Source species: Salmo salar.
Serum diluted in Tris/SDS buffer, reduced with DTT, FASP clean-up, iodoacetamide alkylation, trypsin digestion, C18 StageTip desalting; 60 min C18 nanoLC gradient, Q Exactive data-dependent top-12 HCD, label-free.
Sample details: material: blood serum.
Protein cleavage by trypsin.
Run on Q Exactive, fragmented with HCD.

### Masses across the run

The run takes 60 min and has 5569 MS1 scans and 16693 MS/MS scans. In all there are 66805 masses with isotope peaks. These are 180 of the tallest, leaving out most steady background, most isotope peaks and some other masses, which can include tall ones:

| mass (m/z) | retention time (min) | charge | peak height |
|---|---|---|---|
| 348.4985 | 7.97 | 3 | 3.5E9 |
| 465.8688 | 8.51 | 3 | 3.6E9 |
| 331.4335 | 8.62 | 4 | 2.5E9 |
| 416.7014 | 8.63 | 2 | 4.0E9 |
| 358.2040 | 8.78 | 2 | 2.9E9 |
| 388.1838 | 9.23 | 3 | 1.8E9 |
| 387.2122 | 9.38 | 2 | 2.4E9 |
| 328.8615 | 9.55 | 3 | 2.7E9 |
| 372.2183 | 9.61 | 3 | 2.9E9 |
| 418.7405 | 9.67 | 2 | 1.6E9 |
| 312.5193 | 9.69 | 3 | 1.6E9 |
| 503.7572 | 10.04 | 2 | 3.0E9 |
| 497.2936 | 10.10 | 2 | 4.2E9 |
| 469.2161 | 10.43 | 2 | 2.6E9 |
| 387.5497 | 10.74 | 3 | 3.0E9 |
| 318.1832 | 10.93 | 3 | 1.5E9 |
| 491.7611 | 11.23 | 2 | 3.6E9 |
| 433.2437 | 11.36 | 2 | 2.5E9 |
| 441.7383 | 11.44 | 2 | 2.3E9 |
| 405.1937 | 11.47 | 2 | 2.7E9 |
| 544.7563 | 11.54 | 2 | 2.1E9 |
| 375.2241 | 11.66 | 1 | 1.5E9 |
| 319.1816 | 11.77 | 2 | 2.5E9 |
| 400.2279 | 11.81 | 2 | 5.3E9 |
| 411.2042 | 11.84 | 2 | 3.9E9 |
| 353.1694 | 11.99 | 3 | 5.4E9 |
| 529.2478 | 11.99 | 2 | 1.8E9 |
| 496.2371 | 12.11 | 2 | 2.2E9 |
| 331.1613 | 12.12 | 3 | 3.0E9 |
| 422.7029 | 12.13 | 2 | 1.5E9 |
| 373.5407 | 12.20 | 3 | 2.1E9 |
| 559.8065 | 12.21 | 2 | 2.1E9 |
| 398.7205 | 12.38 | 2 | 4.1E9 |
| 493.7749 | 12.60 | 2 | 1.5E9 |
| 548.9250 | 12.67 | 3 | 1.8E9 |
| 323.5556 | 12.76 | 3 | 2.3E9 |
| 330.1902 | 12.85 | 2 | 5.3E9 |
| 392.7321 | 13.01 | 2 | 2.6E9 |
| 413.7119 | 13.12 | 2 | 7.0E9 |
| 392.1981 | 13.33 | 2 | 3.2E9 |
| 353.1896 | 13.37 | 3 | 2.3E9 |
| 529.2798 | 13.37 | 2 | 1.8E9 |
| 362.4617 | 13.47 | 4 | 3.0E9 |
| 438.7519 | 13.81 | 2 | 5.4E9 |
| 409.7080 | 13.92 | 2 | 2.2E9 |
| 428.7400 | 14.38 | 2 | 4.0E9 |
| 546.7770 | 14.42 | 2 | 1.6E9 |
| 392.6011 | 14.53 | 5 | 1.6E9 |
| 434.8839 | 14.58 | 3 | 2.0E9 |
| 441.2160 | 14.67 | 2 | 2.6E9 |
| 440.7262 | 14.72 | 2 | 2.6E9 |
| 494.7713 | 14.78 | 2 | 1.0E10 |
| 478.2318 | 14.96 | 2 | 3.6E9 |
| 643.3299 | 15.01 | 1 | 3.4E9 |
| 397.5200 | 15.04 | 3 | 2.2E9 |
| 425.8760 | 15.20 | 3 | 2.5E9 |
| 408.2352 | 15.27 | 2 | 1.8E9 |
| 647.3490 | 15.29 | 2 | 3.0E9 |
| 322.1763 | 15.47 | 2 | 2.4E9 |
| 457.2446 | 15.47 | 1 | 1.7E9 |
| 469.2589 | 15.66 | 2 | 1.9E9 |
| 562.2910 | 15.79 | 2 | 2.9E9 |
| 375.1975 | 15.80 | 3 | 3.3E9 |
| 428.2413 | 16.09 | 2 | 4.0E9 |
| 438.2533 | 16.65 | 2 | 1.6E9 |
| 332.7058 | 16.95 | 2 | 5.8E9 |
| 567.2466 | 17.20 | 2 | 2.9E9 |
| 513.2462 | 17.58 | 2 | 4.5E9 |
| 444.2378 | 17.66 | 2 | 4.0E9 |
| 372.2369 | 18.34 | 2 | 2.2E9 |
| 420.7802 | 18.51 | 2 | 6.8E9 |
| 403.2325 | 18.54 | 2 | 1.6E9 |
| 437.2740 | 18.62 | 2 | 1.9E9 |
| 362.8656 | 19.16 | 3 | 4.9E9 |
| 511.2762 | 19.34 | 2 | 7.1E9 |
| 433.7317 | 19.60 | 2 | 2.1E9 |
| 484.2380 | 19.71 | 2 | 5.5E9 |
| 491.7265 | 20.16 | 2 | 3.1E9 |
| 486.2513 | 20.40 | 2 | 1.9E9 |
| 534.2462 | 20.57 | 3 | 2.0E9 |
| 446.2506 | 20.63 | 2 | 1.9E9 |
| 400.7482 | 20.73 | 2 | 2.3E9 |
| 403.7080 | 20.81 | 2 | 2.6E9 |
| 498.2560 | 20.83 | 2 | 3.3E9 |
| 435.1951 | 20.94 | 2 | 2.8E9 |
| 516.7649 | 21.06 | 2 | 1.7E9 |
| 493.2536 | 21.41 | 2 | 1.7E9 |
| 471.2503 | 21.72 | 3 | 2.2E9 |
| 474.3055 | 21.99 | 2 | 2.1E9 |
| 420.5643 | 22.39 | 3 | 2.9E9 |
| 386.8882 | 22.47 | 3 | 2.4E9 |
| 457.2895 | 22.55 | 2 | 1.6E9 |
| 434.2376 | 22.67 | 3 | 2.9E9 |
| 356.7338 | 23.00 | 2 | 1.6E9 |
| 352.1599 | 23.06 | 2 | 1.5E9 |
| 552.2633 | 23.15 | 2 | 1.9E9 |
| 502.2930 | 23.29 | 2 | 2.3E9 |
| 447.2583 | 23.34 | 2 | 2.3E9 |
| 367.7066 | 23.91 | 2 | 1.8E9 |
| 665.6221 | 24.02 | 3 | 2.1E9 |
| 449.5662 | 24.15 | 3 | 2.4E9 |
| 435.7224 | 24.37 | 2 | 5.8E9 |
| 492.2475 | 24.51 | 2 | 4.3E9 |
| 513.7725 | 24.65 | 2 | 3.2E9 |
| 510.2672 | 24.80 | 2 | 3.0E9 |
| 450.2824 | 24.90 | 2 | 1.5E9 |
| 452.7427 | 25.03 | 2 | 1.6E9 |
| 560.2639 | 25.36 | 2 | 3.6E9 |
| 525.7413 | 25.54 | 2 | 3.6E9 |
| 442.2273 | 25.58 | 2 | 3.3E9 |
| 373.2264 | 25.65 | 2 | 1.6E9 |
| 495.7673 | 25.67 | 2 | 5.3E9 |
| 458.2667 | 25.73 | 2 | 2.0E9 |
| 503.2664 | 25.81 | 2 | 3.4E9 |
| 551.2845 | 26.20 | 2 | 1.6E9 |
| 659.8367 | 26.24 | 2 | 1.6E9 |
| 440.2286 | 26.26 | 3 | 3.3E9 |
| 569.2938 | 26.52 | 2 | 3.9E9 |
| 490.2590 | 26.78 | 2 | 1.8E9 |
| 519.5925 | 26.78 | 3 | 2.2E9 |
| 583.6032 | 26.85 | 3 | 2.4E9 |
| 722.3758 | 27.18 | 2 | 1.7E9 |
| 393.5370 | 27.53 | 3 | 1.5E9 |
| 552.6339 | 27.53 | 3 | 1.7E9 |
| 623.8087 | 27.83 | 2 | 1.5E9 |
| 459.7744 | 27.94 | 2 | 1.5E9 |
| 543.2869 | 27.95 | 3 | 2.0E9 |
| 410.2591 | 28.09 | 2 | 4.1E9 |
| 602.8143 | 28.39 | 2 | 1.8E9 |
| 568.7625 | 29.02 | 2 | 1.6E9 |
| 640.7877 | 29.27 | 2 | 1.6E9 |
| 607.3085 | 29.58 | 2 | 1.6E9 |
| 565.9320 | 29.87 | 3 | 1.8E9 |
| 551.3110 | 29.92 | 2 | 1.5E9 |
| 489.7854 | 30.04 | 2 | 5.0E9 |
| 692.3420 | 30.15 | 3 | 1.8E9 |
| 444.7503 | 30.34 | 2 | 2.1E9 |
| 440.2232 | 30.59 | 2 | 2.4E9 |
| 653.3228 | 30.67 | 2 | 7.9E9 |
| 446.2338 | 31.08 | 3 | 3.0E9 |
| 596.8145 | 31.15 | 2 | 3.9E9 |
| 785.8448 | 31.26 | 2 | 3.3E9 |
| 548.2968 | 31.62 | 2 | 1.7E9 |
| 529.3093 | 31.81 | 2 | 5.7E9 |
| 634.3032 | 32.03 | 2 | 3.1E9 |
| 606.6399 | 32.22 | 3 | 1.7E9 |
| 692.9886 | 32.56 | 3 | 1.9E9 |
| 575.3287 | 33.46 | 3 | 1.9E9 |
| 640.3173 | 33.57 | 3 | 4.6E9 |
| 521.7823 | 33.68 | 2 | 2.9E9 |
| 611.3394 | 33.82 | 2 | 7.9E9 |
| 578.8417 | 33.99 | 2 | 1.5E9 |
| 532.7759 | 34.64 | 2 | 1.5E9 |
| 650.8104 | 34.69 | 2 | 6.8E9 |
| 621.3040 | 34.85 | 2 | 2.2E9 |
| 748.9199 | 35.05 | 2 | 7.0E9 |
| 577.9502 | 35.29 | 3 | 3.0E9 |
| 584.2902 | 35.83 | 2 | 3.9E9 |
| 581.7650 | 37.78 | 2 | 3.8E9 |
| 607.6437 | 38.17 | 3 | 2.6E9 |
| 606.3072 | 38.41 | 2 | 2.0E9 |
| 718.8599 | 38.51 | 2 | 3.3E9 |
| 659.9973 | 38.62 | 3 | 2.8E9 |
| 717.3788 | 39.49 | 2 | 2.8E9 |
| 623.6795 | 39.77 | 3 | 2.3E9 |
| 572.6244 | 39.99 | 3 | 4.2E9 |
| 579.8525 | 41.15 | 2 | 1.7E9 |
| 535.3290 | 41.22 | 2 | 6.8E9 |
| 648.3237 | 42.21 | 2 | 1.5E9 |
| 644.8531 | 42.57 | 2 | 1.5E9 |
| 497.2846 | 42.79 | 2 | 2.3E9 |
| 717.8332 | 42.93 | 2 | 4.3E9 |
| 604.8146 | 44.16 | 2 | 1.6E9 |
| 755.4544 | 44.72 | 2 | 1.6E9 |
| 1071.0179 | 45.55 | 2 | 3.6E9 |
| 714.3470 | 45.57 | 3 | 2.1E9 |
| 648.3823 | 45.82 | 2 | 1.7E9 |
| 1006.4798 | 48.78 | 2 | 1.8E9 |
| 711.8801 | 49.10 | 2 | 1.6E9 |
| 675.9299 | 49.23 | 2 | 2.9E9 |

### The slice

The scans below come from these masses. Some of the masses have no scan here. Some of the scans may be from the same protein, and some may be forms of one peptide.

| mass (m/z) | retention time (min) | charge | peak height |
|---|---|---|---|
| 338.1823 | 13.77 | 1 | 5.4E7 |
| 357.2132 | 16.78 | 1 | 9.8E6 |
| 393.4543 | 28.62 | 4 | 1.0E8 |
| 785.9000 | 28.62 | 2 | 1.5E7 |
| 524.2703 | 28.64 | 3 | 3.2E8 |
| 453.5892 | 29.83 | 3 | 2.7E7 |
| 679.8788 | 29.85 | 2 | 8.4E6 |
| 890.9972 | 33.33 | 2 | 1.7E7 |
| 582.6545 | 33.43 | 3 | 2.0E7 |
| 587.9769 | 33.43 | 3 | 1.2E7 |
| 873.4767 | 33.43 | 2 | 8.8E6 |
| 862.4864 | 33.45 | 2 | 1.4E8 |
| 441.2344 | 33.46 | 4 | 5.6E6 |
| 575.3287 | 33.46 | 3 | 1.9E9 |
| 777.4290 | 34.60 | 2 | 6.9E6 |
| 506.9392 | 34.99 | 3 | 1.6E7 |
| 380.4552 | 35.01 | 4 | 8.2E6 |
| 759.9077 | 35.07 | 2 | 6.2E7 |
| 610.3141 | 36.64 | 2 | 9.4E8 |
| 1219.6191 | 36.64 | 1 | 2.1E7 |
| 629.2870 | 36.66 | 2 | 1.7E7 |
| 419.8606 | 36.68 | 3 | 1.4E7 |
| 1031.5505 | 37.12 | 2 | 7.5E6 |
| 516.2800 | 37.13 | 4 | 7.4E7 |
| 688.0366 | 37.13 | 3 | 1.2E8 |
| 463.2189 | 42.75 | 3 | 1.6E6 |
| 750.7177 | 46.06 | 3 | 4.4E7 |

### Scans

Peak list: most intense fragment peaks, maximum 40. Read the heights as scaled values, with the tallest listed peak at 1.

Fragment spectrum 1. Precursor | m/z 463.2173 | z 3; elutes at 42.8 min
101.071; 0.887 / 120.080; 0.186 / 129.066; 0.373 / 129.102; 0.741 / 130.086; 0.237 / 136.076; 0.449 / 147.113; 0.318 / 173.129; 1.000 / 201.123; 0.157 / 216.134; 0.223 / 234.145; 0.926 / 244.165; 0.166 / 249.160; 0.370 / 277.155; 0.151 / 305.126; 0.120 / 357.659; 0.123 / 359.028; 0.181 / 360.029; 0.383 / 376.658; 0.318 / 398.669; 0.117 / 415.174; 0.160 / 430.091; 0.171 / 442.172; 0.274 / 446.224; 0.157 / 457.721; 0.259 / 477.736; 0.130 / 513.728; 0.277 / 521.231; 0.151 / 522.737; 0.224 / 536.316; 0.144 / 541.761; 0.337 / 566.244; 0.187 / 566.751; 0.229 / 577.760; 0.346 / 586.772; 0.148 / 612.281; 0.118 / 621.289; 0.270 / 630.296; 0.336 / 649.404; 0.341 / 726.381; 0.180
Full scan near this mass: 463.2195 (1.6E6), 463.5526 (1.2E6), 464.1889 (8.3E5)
Marked peaks: a2+ (101.071), immonium F (120.080), b2+ (129.066), y1-H2O+ (129.102), y1-NH3+ (130.086), y1+ (147.113), y2-H2O+ (216.134), y2+ (234.145), y4+ (446.224), y9-H2O++ (521.231), y11-H2O++ (621.289), y11++ (630.296)
Match: GASLDFISLPDSK with a calcium ion in place of two protons (+37.947 Da); the site is not settled [low, 40%]
From: Pentraxin family member (LOC100136583, P79905), if the peptide is right

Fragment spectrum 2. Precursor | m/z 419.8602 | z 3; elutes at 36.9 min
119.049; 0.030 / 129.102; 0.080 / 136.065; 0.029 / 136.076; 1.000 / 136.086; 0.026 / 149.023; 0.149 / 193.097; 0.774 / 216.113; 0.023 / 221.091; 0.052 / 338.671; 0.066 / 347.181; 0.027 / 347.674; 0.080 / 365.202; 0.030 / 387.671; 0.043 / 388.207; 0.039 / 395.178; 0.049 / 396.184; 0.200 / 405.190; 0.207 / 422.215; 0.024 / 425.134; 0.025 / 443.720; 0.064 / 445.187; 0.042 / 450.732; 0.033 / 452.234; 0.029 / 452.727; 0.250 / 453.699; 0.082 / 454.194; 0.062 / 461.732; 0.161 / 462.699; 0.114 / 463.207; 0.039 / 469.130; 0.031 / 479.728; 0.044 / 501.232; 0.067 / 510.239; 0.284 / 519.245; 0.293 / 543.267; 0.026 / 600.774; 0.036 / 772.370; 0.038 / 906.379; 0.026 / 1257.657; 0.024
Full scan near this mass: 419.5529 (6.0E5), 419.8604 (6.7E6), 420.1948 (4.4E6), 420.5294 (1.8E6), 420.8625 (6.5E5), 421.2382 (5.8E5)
Marked peaks: immonium Y (136.076), a2+ (193.097), b2+ (221.091), y7-H2O++ (396.184), y7++ (405.190), y8-H2O++ (453.699), y8-NH3++ (454.194), y8++ (462.699), y4+ (469.130), y9-H2O++ (510.239), y9++ (519.245), y10++ (600.774), y8-H2O+ (906.379)
Match: GYLDKVLPAED with a calcium ion in place of two protons (+37.947 Da) (unlocalised) [high, 90%]
From: Apolipoprotein A-II (LOC106605687, A0A1S3RYP1)

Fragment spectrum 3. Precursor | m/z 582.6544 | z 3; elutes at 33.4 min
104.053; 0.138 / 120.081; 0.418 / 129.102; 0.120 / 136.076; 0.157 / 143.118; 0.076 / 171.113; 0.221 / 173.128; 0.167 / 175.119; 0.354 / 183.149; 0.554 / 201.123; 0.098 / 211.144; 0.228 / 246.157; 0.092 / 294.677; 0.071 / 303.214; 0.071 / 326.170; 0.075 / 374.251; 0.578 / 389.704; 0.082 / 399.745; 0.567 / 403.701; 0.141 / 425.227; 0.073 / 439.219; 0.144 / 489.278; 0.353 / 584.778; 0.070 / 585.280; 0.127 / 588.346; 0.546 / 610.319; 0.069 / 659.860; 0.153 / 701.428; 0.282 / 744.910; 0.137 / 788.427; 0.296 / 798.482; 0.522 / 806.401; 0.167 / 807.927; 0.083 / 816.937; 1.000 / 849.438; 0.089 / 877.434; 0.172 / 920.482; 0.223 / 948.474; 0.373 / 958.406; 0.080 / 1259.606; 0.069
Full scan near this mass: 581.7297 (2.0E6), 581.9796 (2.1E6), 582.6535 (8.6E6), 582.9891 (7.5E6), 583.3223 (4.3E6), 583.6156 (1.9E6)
Marked peaks: a2+ (143.118), b2+ (171.113), y1+ (175.119), PL-CO internal (183.149), PL internal (211.144), y2+ (246.157), y5++ (294.677), y3+ (374.251), y7++ (399.745), y4+ (489.278), y5+ (588.346), y11++ (610.319), y12++ (659.860), y6+ (701.428), y14++ (744.910), y15++ (788.427), y7+ (798.482), b8+ (806.401), y16-H2O++ (807.927), y16++ (816.937), a9+ (849.438), b9+ (877.434), a10+ (920.482), b10+ (948.474)
Match: IGSGLVQEAAPLVDKAR plus a sodium ion in place of a proton (+21.982 Da), site not determined [high, 90%]
From: Apolipoprotein A-II (LOC106605687, A0A1S3RYP1)

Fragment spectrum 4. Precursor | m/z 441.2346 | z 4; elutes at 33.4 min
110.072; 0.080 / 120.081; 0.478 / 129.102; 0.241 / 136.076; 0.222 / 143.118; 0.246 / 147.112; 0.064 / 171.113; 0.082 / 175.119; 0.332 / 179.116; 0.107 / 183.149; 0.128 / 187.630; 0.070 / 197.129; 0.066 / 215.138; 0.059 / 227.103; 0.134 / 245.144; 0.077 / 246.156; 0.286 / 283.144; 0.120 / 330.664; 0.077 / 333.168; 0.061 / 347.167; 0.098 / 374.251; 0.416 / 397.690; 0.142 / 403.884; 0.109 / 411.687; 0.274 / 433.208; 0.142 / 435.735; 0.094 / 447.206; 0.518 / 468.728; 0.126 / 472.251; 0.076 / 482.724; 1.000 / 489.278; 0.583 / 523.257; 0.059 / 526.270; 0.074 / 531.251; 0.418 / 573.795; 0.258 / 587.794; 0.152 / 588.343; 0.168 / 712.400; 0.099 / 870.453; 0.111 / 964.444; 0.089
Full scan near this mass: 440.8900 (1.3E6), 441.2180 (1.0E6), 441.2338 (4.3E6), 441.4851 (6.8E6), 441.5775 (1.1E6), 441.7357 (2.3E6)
Marked peaks: a2+ (143.118), b2+ (171.113), y1+ (175.119), y3-NH3++ (179.116), y3++ (187.630), y4++ (245.144), y2+ (246.156), y3+ (374.251), y4-NH3+ (472.251), y4+ (489.278), y5+ (588.343), b10+ (964.444)
Match: IGSGLVQEAAPLVDKAR with a calcium ion in place of two protons (+37.947 Da) (unlocalised) [low, 40%]
From: Apolipoprotein A-II (LOC106605687, A0A1S3RYP1), if the peptide is right

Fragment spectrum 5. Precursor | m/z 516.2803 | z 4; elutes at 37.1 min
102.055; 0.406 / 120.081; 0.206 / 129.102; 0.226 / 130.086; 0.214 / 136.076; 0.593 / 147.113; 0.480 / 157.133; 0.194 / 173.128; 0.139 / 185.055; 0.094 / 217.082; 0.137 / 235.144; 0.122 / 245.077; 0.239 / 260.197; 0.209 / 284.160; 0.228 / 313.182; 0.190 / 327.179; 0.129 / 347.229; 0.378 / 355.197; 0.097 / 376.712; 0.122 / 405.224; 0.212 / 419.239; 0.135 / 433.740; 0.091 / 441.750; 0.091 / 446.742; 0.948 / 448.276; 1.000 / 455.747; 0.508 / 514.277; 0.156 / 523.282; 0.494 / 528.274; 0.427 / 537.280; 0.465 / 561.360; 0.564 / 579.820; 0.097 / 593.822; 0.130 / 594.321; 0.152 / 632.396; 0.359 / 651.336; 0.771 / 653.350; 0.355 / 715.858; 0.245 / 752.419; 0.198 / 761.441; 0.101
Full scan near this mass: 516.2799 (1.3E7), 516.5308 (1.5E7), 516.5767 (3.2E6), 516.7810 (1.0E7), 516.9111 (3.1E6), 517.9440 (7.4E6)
Marked peaks: immonium E (102.055), y1-H2O+ (129.102), y1-NH3+ (130.086), immonium Y (136.076), y1+ (147.113), DE-CO internal (217.082), a2+ (235.144), DE internal (245.077), y2+ (260.197), b5++ (327.179), y3+ (347.229), b6++ (376.712), b7++ (405.224), b3+ (419.239), b8-H2O++ (446.742), y4+ (448.276), b8++ (455.747), b9-H2O++ (528.274), b9++ (537.280), y5+ (561.360), b10++ (593.822), b10++ isotope (594.321), y6+ (632.396), b11++ (651.336), b5+ (653.350), b12++ (715.858), b6+ (752.419), y7+ (761.441)
Match: YVRPHVGTYLDEAITSIK [very high, 99%]
From: Apolipoprotein A-II (LOC106605687, A0A1S3RYP1)

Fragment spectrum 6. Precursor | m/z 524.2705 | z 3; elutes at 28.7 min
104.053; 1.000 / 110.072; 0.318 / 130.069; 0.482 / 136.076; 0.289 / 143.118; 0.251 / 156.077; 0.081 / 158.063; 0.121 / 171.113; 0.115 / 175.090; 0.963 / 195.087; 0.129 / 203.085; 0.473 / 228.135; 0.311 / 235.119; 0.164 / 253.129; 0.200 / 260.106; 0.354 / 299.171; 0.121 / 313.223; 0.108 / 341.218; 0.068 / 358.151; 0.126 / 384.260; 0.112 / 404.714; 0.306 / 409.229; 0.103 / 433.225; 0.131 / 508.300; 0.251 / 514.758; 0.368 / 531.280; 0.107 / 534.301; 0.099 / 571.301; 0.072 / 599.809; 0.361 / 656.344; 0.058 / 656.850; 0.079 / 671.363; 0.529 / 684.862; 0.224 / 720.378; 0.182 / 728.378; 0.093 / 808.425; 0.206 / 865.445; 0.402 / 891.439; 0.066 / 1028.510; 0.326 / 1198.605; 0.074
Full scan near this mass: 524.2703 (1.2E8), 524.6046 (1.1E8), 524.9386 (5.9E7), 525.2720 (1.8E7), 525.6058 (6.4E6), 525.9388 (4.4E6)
Marked peaks: immonium M (104.053), immonium H (110.072), immonium Y (136.076), GL-CO internal (143.118), y1+ (156.077), GL internal (171.113), a2+ (175.090), GH internal (195.087), b2+ (203.085), GLG internal (228.135), y2-H2O+ (235.119), y2+ (253.129), b3+ (260.106), AGLG internal (299.171), GLGL internal (341.218), YGH internal (358.151), y6++ (404.714), y3+ (409.229), y7++ (433.225), y4+ (508.300), y8++ (514.758), y9++ (571.301), y10++ (599.809), y11++ (656.344), y11++ isotope (656.850), y5+ (671.363), y12++ (684.862), y13++ (720.378), y6+ (808.425), y7+ (865.445), y8+ (1028.510), y10+ (1198.605)
Match: MAGLGLYGHYVRPH [very high, 99%]
From: Apolipoprotein A-II (LOC106605687, A0A1S3RYP1)

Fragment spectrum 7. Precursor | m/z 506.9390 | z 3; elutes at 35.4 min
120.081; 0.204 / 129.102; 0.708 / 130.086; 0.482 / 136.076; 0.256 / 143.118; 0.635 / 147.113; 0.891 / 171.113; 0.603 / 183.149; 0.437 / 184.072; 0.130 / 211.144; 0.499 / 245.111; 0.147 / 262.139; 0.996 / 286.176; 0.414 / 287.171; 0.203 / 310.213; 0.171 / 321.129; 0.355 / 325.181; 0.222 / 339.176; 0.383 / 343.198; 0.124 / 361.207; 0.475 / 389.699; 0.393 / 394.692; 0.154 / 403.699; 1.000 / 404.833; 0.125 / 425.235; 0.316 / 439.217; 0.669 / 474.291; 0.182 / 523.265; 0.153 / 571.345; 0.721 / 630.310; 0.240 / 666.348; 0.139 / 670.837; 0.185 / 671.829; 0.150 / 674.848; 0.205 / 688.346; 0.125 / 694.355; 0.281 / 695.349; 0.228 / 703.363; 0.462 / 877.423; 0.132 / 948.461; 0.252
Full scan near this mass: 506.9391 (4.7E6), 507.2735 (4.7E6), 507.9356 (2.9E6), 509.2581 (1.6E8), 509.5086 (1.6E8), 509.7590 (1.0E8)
Against scan 3, the neutral mass is about 227.15 Da lighter. Shared peaks include scan 3's b2+. Moved by the same mass, divided by the ion's charge: that scan's y4+ to 262.139 (y2+ here), y5+ to 361.207 (y3+ here), y6+ to 474.291 (y4+ here), y7+ to 571.345 (y5+ here), y7++ to 286.176 (y5++ here).
Marked peaks: y1-H2O+ (129.102), y1-NH3+ (130.086), a2+ (143.118), y1+ (147.113), b2+ (171.113), PL-CO internal (183.149), PL internal (211.144), y2-NH3+ (245.111), y2+ (262.139), y5++ (286.176), PLV internal (310.213), y3-H2O+ (343.198), y3+ (361.207), y4+ (474.291), y5+ (571.345), y13-NH3++ (666.348), y14-H2O++ (694.355), y14++ (703.363)
Match: IGSGLVQEAAPLVDK and a sodium ion in place of a proton (+21.982 Da), position not fixed by the fragments [high, 90%]
From: Apolipoprotein A-II (LOC106605687, A0A1S3RYP1)

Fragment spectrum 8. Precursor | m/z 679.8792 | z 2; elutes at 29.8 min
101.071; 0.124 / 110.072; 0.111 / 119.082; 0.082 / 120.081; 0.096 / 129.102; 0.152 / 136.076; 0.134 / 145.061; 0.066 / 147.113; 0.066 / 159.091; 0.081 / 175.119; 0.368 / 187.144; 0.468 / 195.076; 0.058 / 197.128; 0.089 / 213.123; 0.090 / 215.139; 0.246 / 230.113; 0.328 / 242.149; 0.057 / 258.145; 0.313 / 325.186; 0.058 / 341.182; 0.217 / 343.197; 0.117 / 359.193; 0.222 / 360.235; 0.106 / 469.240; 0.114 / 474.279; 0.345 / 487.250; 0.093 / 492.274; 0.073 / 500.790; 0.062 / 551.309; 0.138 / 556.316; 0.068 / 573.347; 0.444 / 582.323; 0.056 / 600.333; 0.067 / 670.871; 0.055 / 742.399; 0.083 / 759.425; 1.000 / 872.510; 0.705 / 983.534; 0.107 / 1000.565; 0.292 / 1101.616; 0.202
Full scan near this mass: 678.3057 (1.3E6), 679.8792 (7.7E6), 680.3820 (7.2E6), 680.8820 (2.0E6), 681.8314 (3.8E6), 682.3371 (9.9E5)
Marked peaks: immonium Q (101.071), b2+ (145.061), immonium W (159.091), y1+ (175.119), LT-CO internal (187.144), LT-H2O internal (197.128), LT internal (215.139), TQ internal (230.113), QL internal (242.149), b3+ (258.145), LTQ-H2O internal (325.186), b4-H2O+ (341.182), LTQ internal (343.197), b4+ (359.193), y3+ (360.235), b5-H2O+ (469.240), y4+ (474.279), b5+ (487.250), y8-NH3++ (492.274), y8++ (500.790), y9++ (551.309), y5-NH3+ (556.316), y5+ (573.347), b6-H2O+ (582.323), b6+ (600.333), p-H2O++ (670.871), y6-NH3+ (742.399), y6+ (759.425), y7+ (872.510), y8-NH3+ (983.534), y8+ (1000.565), y9+ (1101.616)
Match: SGLTQLWVNGKR [very high, 99%]
From: Pentraxin family member (LOC100136583, P79905)

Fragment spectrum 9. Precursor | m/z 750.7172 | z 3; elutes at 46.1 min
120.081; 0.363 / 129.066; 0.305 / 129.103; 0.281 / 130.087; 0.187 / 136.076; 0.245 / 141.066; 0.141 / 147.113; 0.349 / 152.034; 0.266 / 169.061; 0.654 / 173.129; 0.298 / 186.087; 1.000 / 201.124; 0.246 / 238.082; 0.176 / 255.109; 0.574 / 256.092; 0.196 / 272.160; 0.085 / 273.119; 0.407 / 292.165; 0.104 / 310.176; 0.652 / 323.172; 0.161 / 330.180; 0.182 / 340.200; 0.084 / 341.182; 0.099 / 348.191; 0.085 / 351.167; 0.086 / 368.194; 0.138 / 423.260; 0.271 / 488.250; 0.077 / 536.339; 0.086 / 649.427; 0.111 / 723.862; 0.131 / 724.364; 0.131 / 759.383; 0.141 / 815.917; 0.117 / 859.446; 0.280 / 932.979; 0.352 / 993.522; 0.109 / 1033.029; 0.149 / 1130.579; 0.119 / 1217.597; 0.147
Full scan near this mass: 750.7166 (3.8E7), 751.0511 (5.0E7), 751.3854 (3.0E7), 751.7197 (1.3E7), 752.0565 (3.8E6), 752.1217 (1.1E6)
Marked peaks: immonium F (120.081), y1-H2O+ (129.103), y1-NH3+ (130.087), immonium Y (136.076), y1+ (147.113), b2-NH3+ (169.061), SL-CO internal (173.129), b2+ (186.087), SL internal (201.124), b3-H2O+ (255.109), b3-NH3+ (256.092), SLA internal (272.160), b3+ (273.119), y2-H2O+ (292.165), y2+ (310.176), SLF-H2O internal (330.180), SLF internal (348.191), b4-H2O+ (368.194), y3+ (423.260), y4+ (536.339), y5+ (649.427), y12++ (723.862), y12++ isotope (724.364), y13++ (759.383), y14++ (815.917), y15++ (859.446), y16++ (932.979), y8+ (993.522), y18++ (1033.029), y9+ (1130.579), y10+ (1217.597)
Match: GQSLFSLATQSHDNDLLLYK [very high, 99%]
From: Pentraxin family member (LOC100136583, P79905)

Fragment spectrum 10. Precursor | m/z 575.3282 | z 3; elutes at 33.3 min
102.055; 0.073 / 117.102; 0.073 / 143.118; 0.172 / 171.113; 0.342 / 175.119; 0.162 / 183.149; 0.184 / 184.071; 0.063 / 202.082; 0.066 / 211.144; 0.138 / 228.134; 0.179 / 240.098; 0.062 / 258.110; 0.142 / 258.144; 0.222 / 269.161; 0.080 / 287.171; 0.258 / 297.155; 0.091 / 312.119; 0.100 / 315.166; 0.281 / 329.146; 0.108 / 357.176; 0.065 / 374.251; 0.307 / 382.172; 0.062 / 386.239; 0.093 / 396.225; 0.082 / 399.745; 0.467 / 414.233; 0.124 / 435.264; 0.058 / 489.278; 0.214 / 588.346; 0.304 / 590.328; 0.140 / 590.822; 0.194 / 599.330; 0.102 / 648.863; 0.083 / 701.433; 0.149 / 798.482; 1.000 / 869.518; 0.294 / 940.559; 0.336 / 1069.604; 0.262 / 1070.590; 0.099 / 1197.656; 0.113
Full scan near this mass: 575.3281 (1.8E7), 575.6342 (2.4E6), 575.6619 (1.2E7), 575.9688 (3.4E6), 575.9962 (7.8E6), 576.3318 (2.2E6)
Relative to scan 3, the neutral mass is about 21.98 Da lighter. The peaks in common include that scan's b2+, y1+, y3+, y4+, y5+, y6+, y7+ and y7++. Shifted by that mass, divided by the ion's charge: that scan's y11++ to 599.330, y12++ to 648.863.
Marked peaks: immonium E (102.055), a2+ (143.118), b2+ (171.113), y1+ (175.119), PL-CO internal (183.149), GSG-H2O internal (184.071), GSG internal (202.082), PL internal (211.144), VQ internal (228.134), QE-H2O internal (240.098), QE internal (258.110), b3+ (258.144), a4+ (287.171), b4-H2O+ (297.155), b4+ (315.166), QEA internal (329.146), VQE internal (357.176), y3+ (374.251), y7++ (399.745), VDKA internal (414.233), y8++ (435.264), y4+ (489.278), y5+ (588.346), y11-H2O++ (590.328), y11-NH3++ (590.822), y11++ (599.330), y12++ (648.863), y6+ (701.433), y7+ (798.482), y8+ (869.518), y9+ (940.559), y10+ (1069.604), y11+ (1197.656)
Match: IGSGLVQEAAPLVDKAR [very high, 99%]
From: Apolipoprotein A-II (LOC106605687, A0A1S3RYP1)

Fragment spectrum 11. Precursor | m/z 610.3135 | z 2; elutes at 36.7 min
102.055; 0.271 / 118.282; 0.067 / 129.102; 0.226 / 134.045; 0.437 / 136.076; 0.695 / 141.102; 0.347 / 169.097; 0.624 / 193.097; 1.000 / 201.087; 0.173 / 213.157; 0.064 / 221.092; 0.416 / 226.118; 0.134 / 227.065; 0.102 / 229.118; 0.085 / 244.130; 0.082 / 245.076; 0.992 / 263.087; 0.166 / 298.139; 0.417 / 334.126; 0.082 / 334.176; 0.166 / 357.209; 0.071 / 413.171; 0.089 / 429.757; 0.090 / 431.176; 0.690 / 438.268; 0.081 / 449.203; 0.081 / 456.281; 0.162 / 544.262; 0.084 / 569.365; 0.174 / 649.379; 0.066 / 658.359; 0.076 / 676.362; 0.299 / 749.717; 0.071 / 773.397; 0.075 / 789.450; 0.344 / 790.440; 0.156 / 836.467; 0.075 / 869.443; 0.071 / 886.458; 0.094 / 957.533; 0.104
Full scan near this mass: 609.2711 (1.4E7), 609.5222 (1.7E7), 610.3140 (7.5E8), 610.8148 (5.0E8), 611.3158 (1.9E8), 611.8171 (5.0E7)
Marked peaks: immonium E (102.055), y1+ (134.045), immonium Y (136.076), PA-CO internal (141.102), PA internal (169.097), a2+ (193.097), AE internal (201.087), b2+ (221.092), LD internal (229.118), DK internal (244.130), y2-H2O+ (245.076), y2+ (263.087), PAE internal (298.139), y3+ (334.126), b3+ (334.176), y4-H2O+ (413.171), y4+ (431.176), b4+ (449.203), LDKV internal (456.281), y5+ (544.262), b6-H2O+ (658.359), b6+ (676.362), b7+ (789.450), y8+ (886.458), b9+ (957.533)
Match: GYLDKVLPAED [very high, 99%]
From: Apolipoprotein A-II (LOC106605687, A0A1S3RYP1)

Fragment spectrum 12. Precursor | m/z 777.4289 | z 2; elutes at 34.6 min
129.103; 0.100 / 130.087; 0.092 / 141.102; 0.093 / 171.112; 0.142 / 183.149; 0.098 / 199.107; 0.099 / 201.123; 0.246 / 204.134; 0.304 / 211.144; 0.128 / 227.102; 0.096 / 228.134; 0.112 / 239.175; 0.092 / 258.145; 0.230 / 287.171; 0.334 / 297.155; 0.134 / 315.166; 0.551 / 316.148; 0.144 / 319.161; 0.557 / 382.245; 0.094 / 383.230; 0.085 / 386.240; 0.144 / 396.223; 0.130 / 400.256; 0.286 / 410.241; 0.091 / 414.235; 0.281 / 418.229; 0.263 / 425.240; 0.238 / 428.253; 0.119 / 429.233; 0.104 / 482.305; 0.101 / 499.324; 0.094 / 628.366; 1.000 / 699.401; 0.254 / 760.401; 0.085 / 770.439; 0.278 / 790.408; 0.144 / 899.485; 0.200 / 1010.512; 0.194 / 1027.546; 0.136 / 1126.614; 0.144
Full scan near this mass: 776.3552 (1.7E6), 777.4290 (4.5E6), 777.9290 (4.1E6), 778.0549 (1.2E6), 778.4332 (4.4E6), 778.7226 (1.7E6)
Marked peaks: b2+ (171.112), PL-CO internal (183.149), y1+ (204.134), PL internal (211.144), VQ internal (228.134), b3+ (258.145), a4+ (287.171), b4-H2O+ (297.155), b4+ (315.166), y2+ (319.161), a5+ (400.256), b5-H2O+ (410.241), y3+ (418.229), PLVD internal (425.240), b5+ (428.253), y5+ (628.366), y6+ (699.401), y7+ (770.439), y8+ (899.485), y9-NH3+ (1010.512), y9+ (1027.546), y10+ (1126.614)
Match: IGSGLVQEAAPLVDK(+57.02) [low, 45%]; IGSGLVQEAAPLVD(+57.02)K [very low, 30%]
The fragments leave the site open.
From: Apolipoprotein A-II (LOC106605687, A0A1S3RYP1), if the peptide is right

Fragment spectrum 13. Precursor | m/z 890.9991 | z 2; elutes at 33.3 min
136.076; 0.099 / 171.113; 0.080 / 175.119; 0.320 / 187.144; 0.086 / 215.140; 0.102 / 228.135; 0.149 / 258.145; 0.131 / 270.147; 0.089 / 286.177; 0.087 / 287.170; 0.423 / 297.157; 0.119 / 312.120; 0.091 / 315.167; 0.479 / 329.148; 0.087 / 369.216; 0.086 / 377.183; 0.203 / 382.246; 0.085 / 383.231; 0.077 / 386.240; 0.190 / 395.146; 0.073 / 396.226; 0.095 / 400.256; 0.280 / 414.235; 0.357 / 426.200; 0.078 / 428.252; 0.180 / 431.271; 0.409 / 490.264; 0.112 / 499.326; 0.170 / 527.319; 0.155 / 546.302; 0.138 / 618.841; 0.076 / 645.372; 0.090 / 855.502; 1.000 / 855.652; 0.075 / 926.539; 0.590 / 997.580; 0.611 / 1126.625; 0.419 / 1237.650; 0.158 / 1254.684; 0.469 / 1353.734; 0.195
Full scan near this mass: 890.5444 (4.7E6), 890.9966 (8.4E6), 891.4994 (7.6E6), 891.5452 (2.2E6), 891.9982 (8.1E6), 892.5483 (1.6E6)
Compared with scan 10, the neutral mass is about 57.02 Da heavier. The peaks in common include that scan's b2+, b3+, b4+ and y1+. Moved by the same mass: that scan's y3+ to 431.271, y4+ to 546.302, y5+ to 645.372, y7+ to 855.502, y8+ to 926.539.
Marked peaks: b2+ (171.113), y1+ (175.119), VQ internal (228.135), b3+ (258.145), a4+ (287.170), b4-H2O+ (297.157), b4+ (315.167), QEA internal (329.148), a5+ (400.256), b5+ (428.252), y3+ (431.271), a6+ (499.326), b6+ (527.319), y4+ (546.302), y11-H2O++ (618.841), y5+ (645.372), y7+ (855.502), y8+ (926.539), y9+ (997.580), y10+ (1126.625), y11-NH3+ (1237.650), y11+ (1254.684), y12+ (1353.734)
Match: IGSGLVQEAAPLVDK(+57.02)AR [moderate, 75%]
From: Apolipoprotein A-II (LOC106605687, A0A1S3RYP1), if the peptide is right

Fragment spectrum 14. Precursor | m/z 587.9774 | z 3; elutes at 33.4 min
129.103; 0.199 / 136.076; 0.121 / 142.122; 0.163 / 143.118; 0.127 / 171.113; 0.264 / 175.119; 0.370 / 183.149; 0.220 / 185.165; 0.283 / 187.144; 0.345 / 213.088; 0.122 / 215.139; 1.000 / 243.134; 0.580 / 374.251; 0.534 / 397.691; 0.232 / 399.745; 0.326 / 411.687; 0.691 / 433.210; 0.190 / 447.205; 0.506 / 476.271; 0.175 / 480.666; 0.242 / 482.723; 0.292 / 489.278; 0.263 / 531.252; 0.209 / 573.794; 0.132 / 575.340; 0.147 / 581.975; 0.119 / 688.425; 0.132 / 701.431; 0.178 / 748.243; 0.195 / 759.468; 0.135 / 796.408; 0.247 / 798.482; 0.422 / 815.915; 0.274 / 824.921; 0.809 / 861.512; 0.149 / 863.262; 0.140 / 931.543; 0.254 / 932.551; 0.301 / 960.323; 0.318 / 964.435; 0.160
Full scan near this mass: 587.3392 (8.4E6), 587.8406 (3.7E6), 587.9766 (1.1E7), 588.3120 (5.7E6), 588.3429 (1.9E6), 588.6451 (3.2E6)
Marked peaks: a2+ (143.118), b2+ (171.113), y1+ (175.119), y3+ (374.251), y7++ (399.745), y4+ (489.278), p-H2O+++ (581.975), y6+ (701.431), y15++ (796.408), y7+ (798.482), y16-H2O++ (815.915), y16++ (824.921), b10+ (964.435)
Match: IGSGLVQEAAPLVDKAR + a calcium ion in place of two protons (+37.947 Da) (site open) [low, 40%]
From: Apolipoprotein A-II (LOC106605687, A0A1S3RYP1), if the peptide is right

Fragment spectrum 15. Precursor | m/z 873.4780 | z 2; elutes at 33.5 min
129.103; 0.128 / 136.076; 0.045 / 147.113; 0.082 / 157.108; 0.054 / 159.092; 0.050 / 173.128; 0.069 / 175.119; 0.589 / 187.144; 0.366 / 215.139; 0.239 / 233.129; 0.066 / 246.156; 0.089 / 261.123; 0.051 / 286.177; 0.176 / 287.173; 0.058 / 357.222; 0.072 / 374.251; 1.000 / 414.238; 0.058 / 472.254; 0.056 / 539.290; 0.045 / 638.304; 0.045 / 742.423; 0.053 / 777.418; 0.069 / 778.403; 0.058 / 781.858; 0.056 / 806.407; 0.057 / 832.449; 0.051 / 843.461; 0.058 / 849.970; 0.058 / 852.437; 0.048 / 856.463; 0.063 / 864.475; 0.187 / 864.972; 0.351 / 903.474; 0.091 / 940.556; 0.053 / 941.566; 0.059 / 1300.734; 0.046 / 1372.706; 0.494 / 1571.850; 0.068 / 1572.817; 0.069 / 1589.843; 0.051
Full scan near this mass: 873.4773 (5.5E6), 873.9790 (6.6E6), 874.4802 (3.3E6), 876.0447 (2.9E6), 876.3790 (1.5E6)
Marked peaks: no assignments
Match: no confident match

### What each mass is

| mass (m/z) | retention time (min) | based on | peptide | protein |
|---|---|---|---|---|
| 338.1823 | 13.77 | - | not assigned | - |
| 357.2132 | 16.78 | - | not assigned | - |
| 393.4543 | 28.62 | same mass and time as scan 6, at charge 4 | MAGLGLYGHYVRPH | Apolipoprotein A-II (A0A1S3RYP1) |
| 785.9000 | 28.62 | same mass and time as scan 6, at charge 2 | MAGLGLYGHYVRPH | Apolipoprotein A-II (A0A1S3RYP1) |
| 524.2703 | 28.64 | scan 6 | MAGLGLYGHYVRPH | Apolipoprotein A-II (A0A1S3RYP1) |
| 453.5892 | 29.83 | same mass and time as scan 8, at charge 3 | SGLTQLWVNGKR | Pentraxin family member (P79905) |
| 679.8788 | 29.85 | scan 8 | SGLTQLWVNGKR | Pentraxin family member (P79905) |
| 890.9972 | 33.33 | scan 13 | IGSGLVQEAAPLVDK(+57.02)AR (uncertain) | Apolipoprotein A-II (A0A1S3RYP1), if the peptide is right |
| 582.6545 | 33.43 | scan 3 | IGSGLVQEAAPLVDKAR, carrying a sodium ion in place of a proton (+21.982 Da) at an undetermined site | Apolipoprotein A-II (A0A1S3RYP1) |
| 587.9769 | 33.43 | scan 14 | IGSGLVQEAAPLVDKAR with a calcium ion in place of two protons (+37.947 Da); the site is not settled (only a guess) | Apolipoprotein A-II (A0A1S3RYP1), if the peptide is right |
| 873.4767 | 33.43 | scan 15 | not assigned | - |
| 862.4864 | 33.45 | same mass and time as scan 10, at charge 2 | IGSGLVQEAAPLVDKAR | Apolipoprotein A-II (A0A1S3RYP1) |
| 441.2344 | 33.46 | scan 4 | IGSGLVQEAAPLVDKAR + a calcium ion in place of two protons (+37.947 Da) (site open) (only a guess) | Apolipoprotein A-II (A0A1S3RYP1), if the peptide is right |
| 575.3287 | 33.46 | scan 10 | IGSGLVQEAAPLVDKAR | Apolipoprotein A-II (A0A1S3RYP1) |
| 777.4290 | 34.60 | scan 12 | IGSGLVQEAAPLVDK(+57.02) (only a guess) | Apolipoprotein A-II (A0A1S3RYP1), if the peptide is right |
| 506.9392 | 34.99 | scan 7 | IGSGLVQEAAPLVDK plus a sodium ion in place of a proton (+21.982 Da), site not determined | Apolipoprotein A-II (A0A1S3RYP1) |
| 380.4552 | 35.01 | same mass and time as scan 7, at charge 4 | IGSGLVQEAAPLVDK, carrying a sodium ion in place of a proton (+21.982 Da) at an undetermined site | Apolipoprotein A-II (A0A1S3RYP1) |
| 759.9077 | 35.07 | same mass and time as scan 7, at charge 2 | IGSGLVQEAAPLVDK, carrying a sodium ion in place of a proton (+21.982 Da) at an undetermined site | Apolipoprotein A-II (A0A1S3RYP1) |
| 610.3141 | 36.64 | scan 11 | GYLDKVLPAED | Apolipoprotein A-II (A0A1S3RYP1) |
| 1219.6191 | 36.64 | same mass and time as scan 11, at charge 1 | GYLDKVLPAED | Apolipoprotein A-II (A0A1S3RYP1) |
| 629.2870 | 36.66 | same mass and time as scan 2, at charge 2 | GYLDKVLPAED plus a calcium ion in place of two protons (+37.947 Da), site not determined | Apolipoprotein A-II (A0A1S3RYP1) |
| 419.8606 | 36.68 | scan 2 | GYLDKVLPAED and a calcium ion in place of two protons (+37.947 Da), position not fixed by the fragments | Apolipoprotein A-II (A0A1S3RYP1) |
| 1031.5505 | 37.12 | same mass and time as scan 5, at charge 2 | YVRPHVGTYLDEAITSIK | Apolipoprotein A-II (A0A1S3RYP1) |
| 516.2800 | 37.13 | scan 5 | YVRPHVGTYLDEAITSIK | Apolipoprotein A-II (A0A1S3RYP1) |
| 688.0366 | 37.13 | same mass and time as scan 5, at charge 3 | YVRPHVGTYLDEAITSIK | Apolipoprotein A-II (A0A1S3RYP1) |
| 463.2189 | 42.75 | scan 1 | GASLDFISLPDSK, carrying a calcium ion in place of two protons (+37.947 Da) at an undetermined site (only a guess) | Pentraxin family member (P79905), if the peptide is right |
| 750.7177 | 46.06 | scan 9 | GQSLFSLATQSHDNDLLLYK | Pentraxin family member (P79905) |

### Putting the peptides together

- Scans 2, 3, 5, 6, 7, 10 and 11: 5 peptides of Apolipoprotein A-II (LOC106605687, A0A1S3RYP1). These scans cover residues 131-185 of its 185 residues. Scans 4, 12, 13 and 14 may belong here too.
- Scans 8 and 9: 2 peptides of Pentraxin family member (LOC100136583, P79905). These scans cover residues 70-89 and 127-138 of its 236 residues. Scan 1 may belong here too.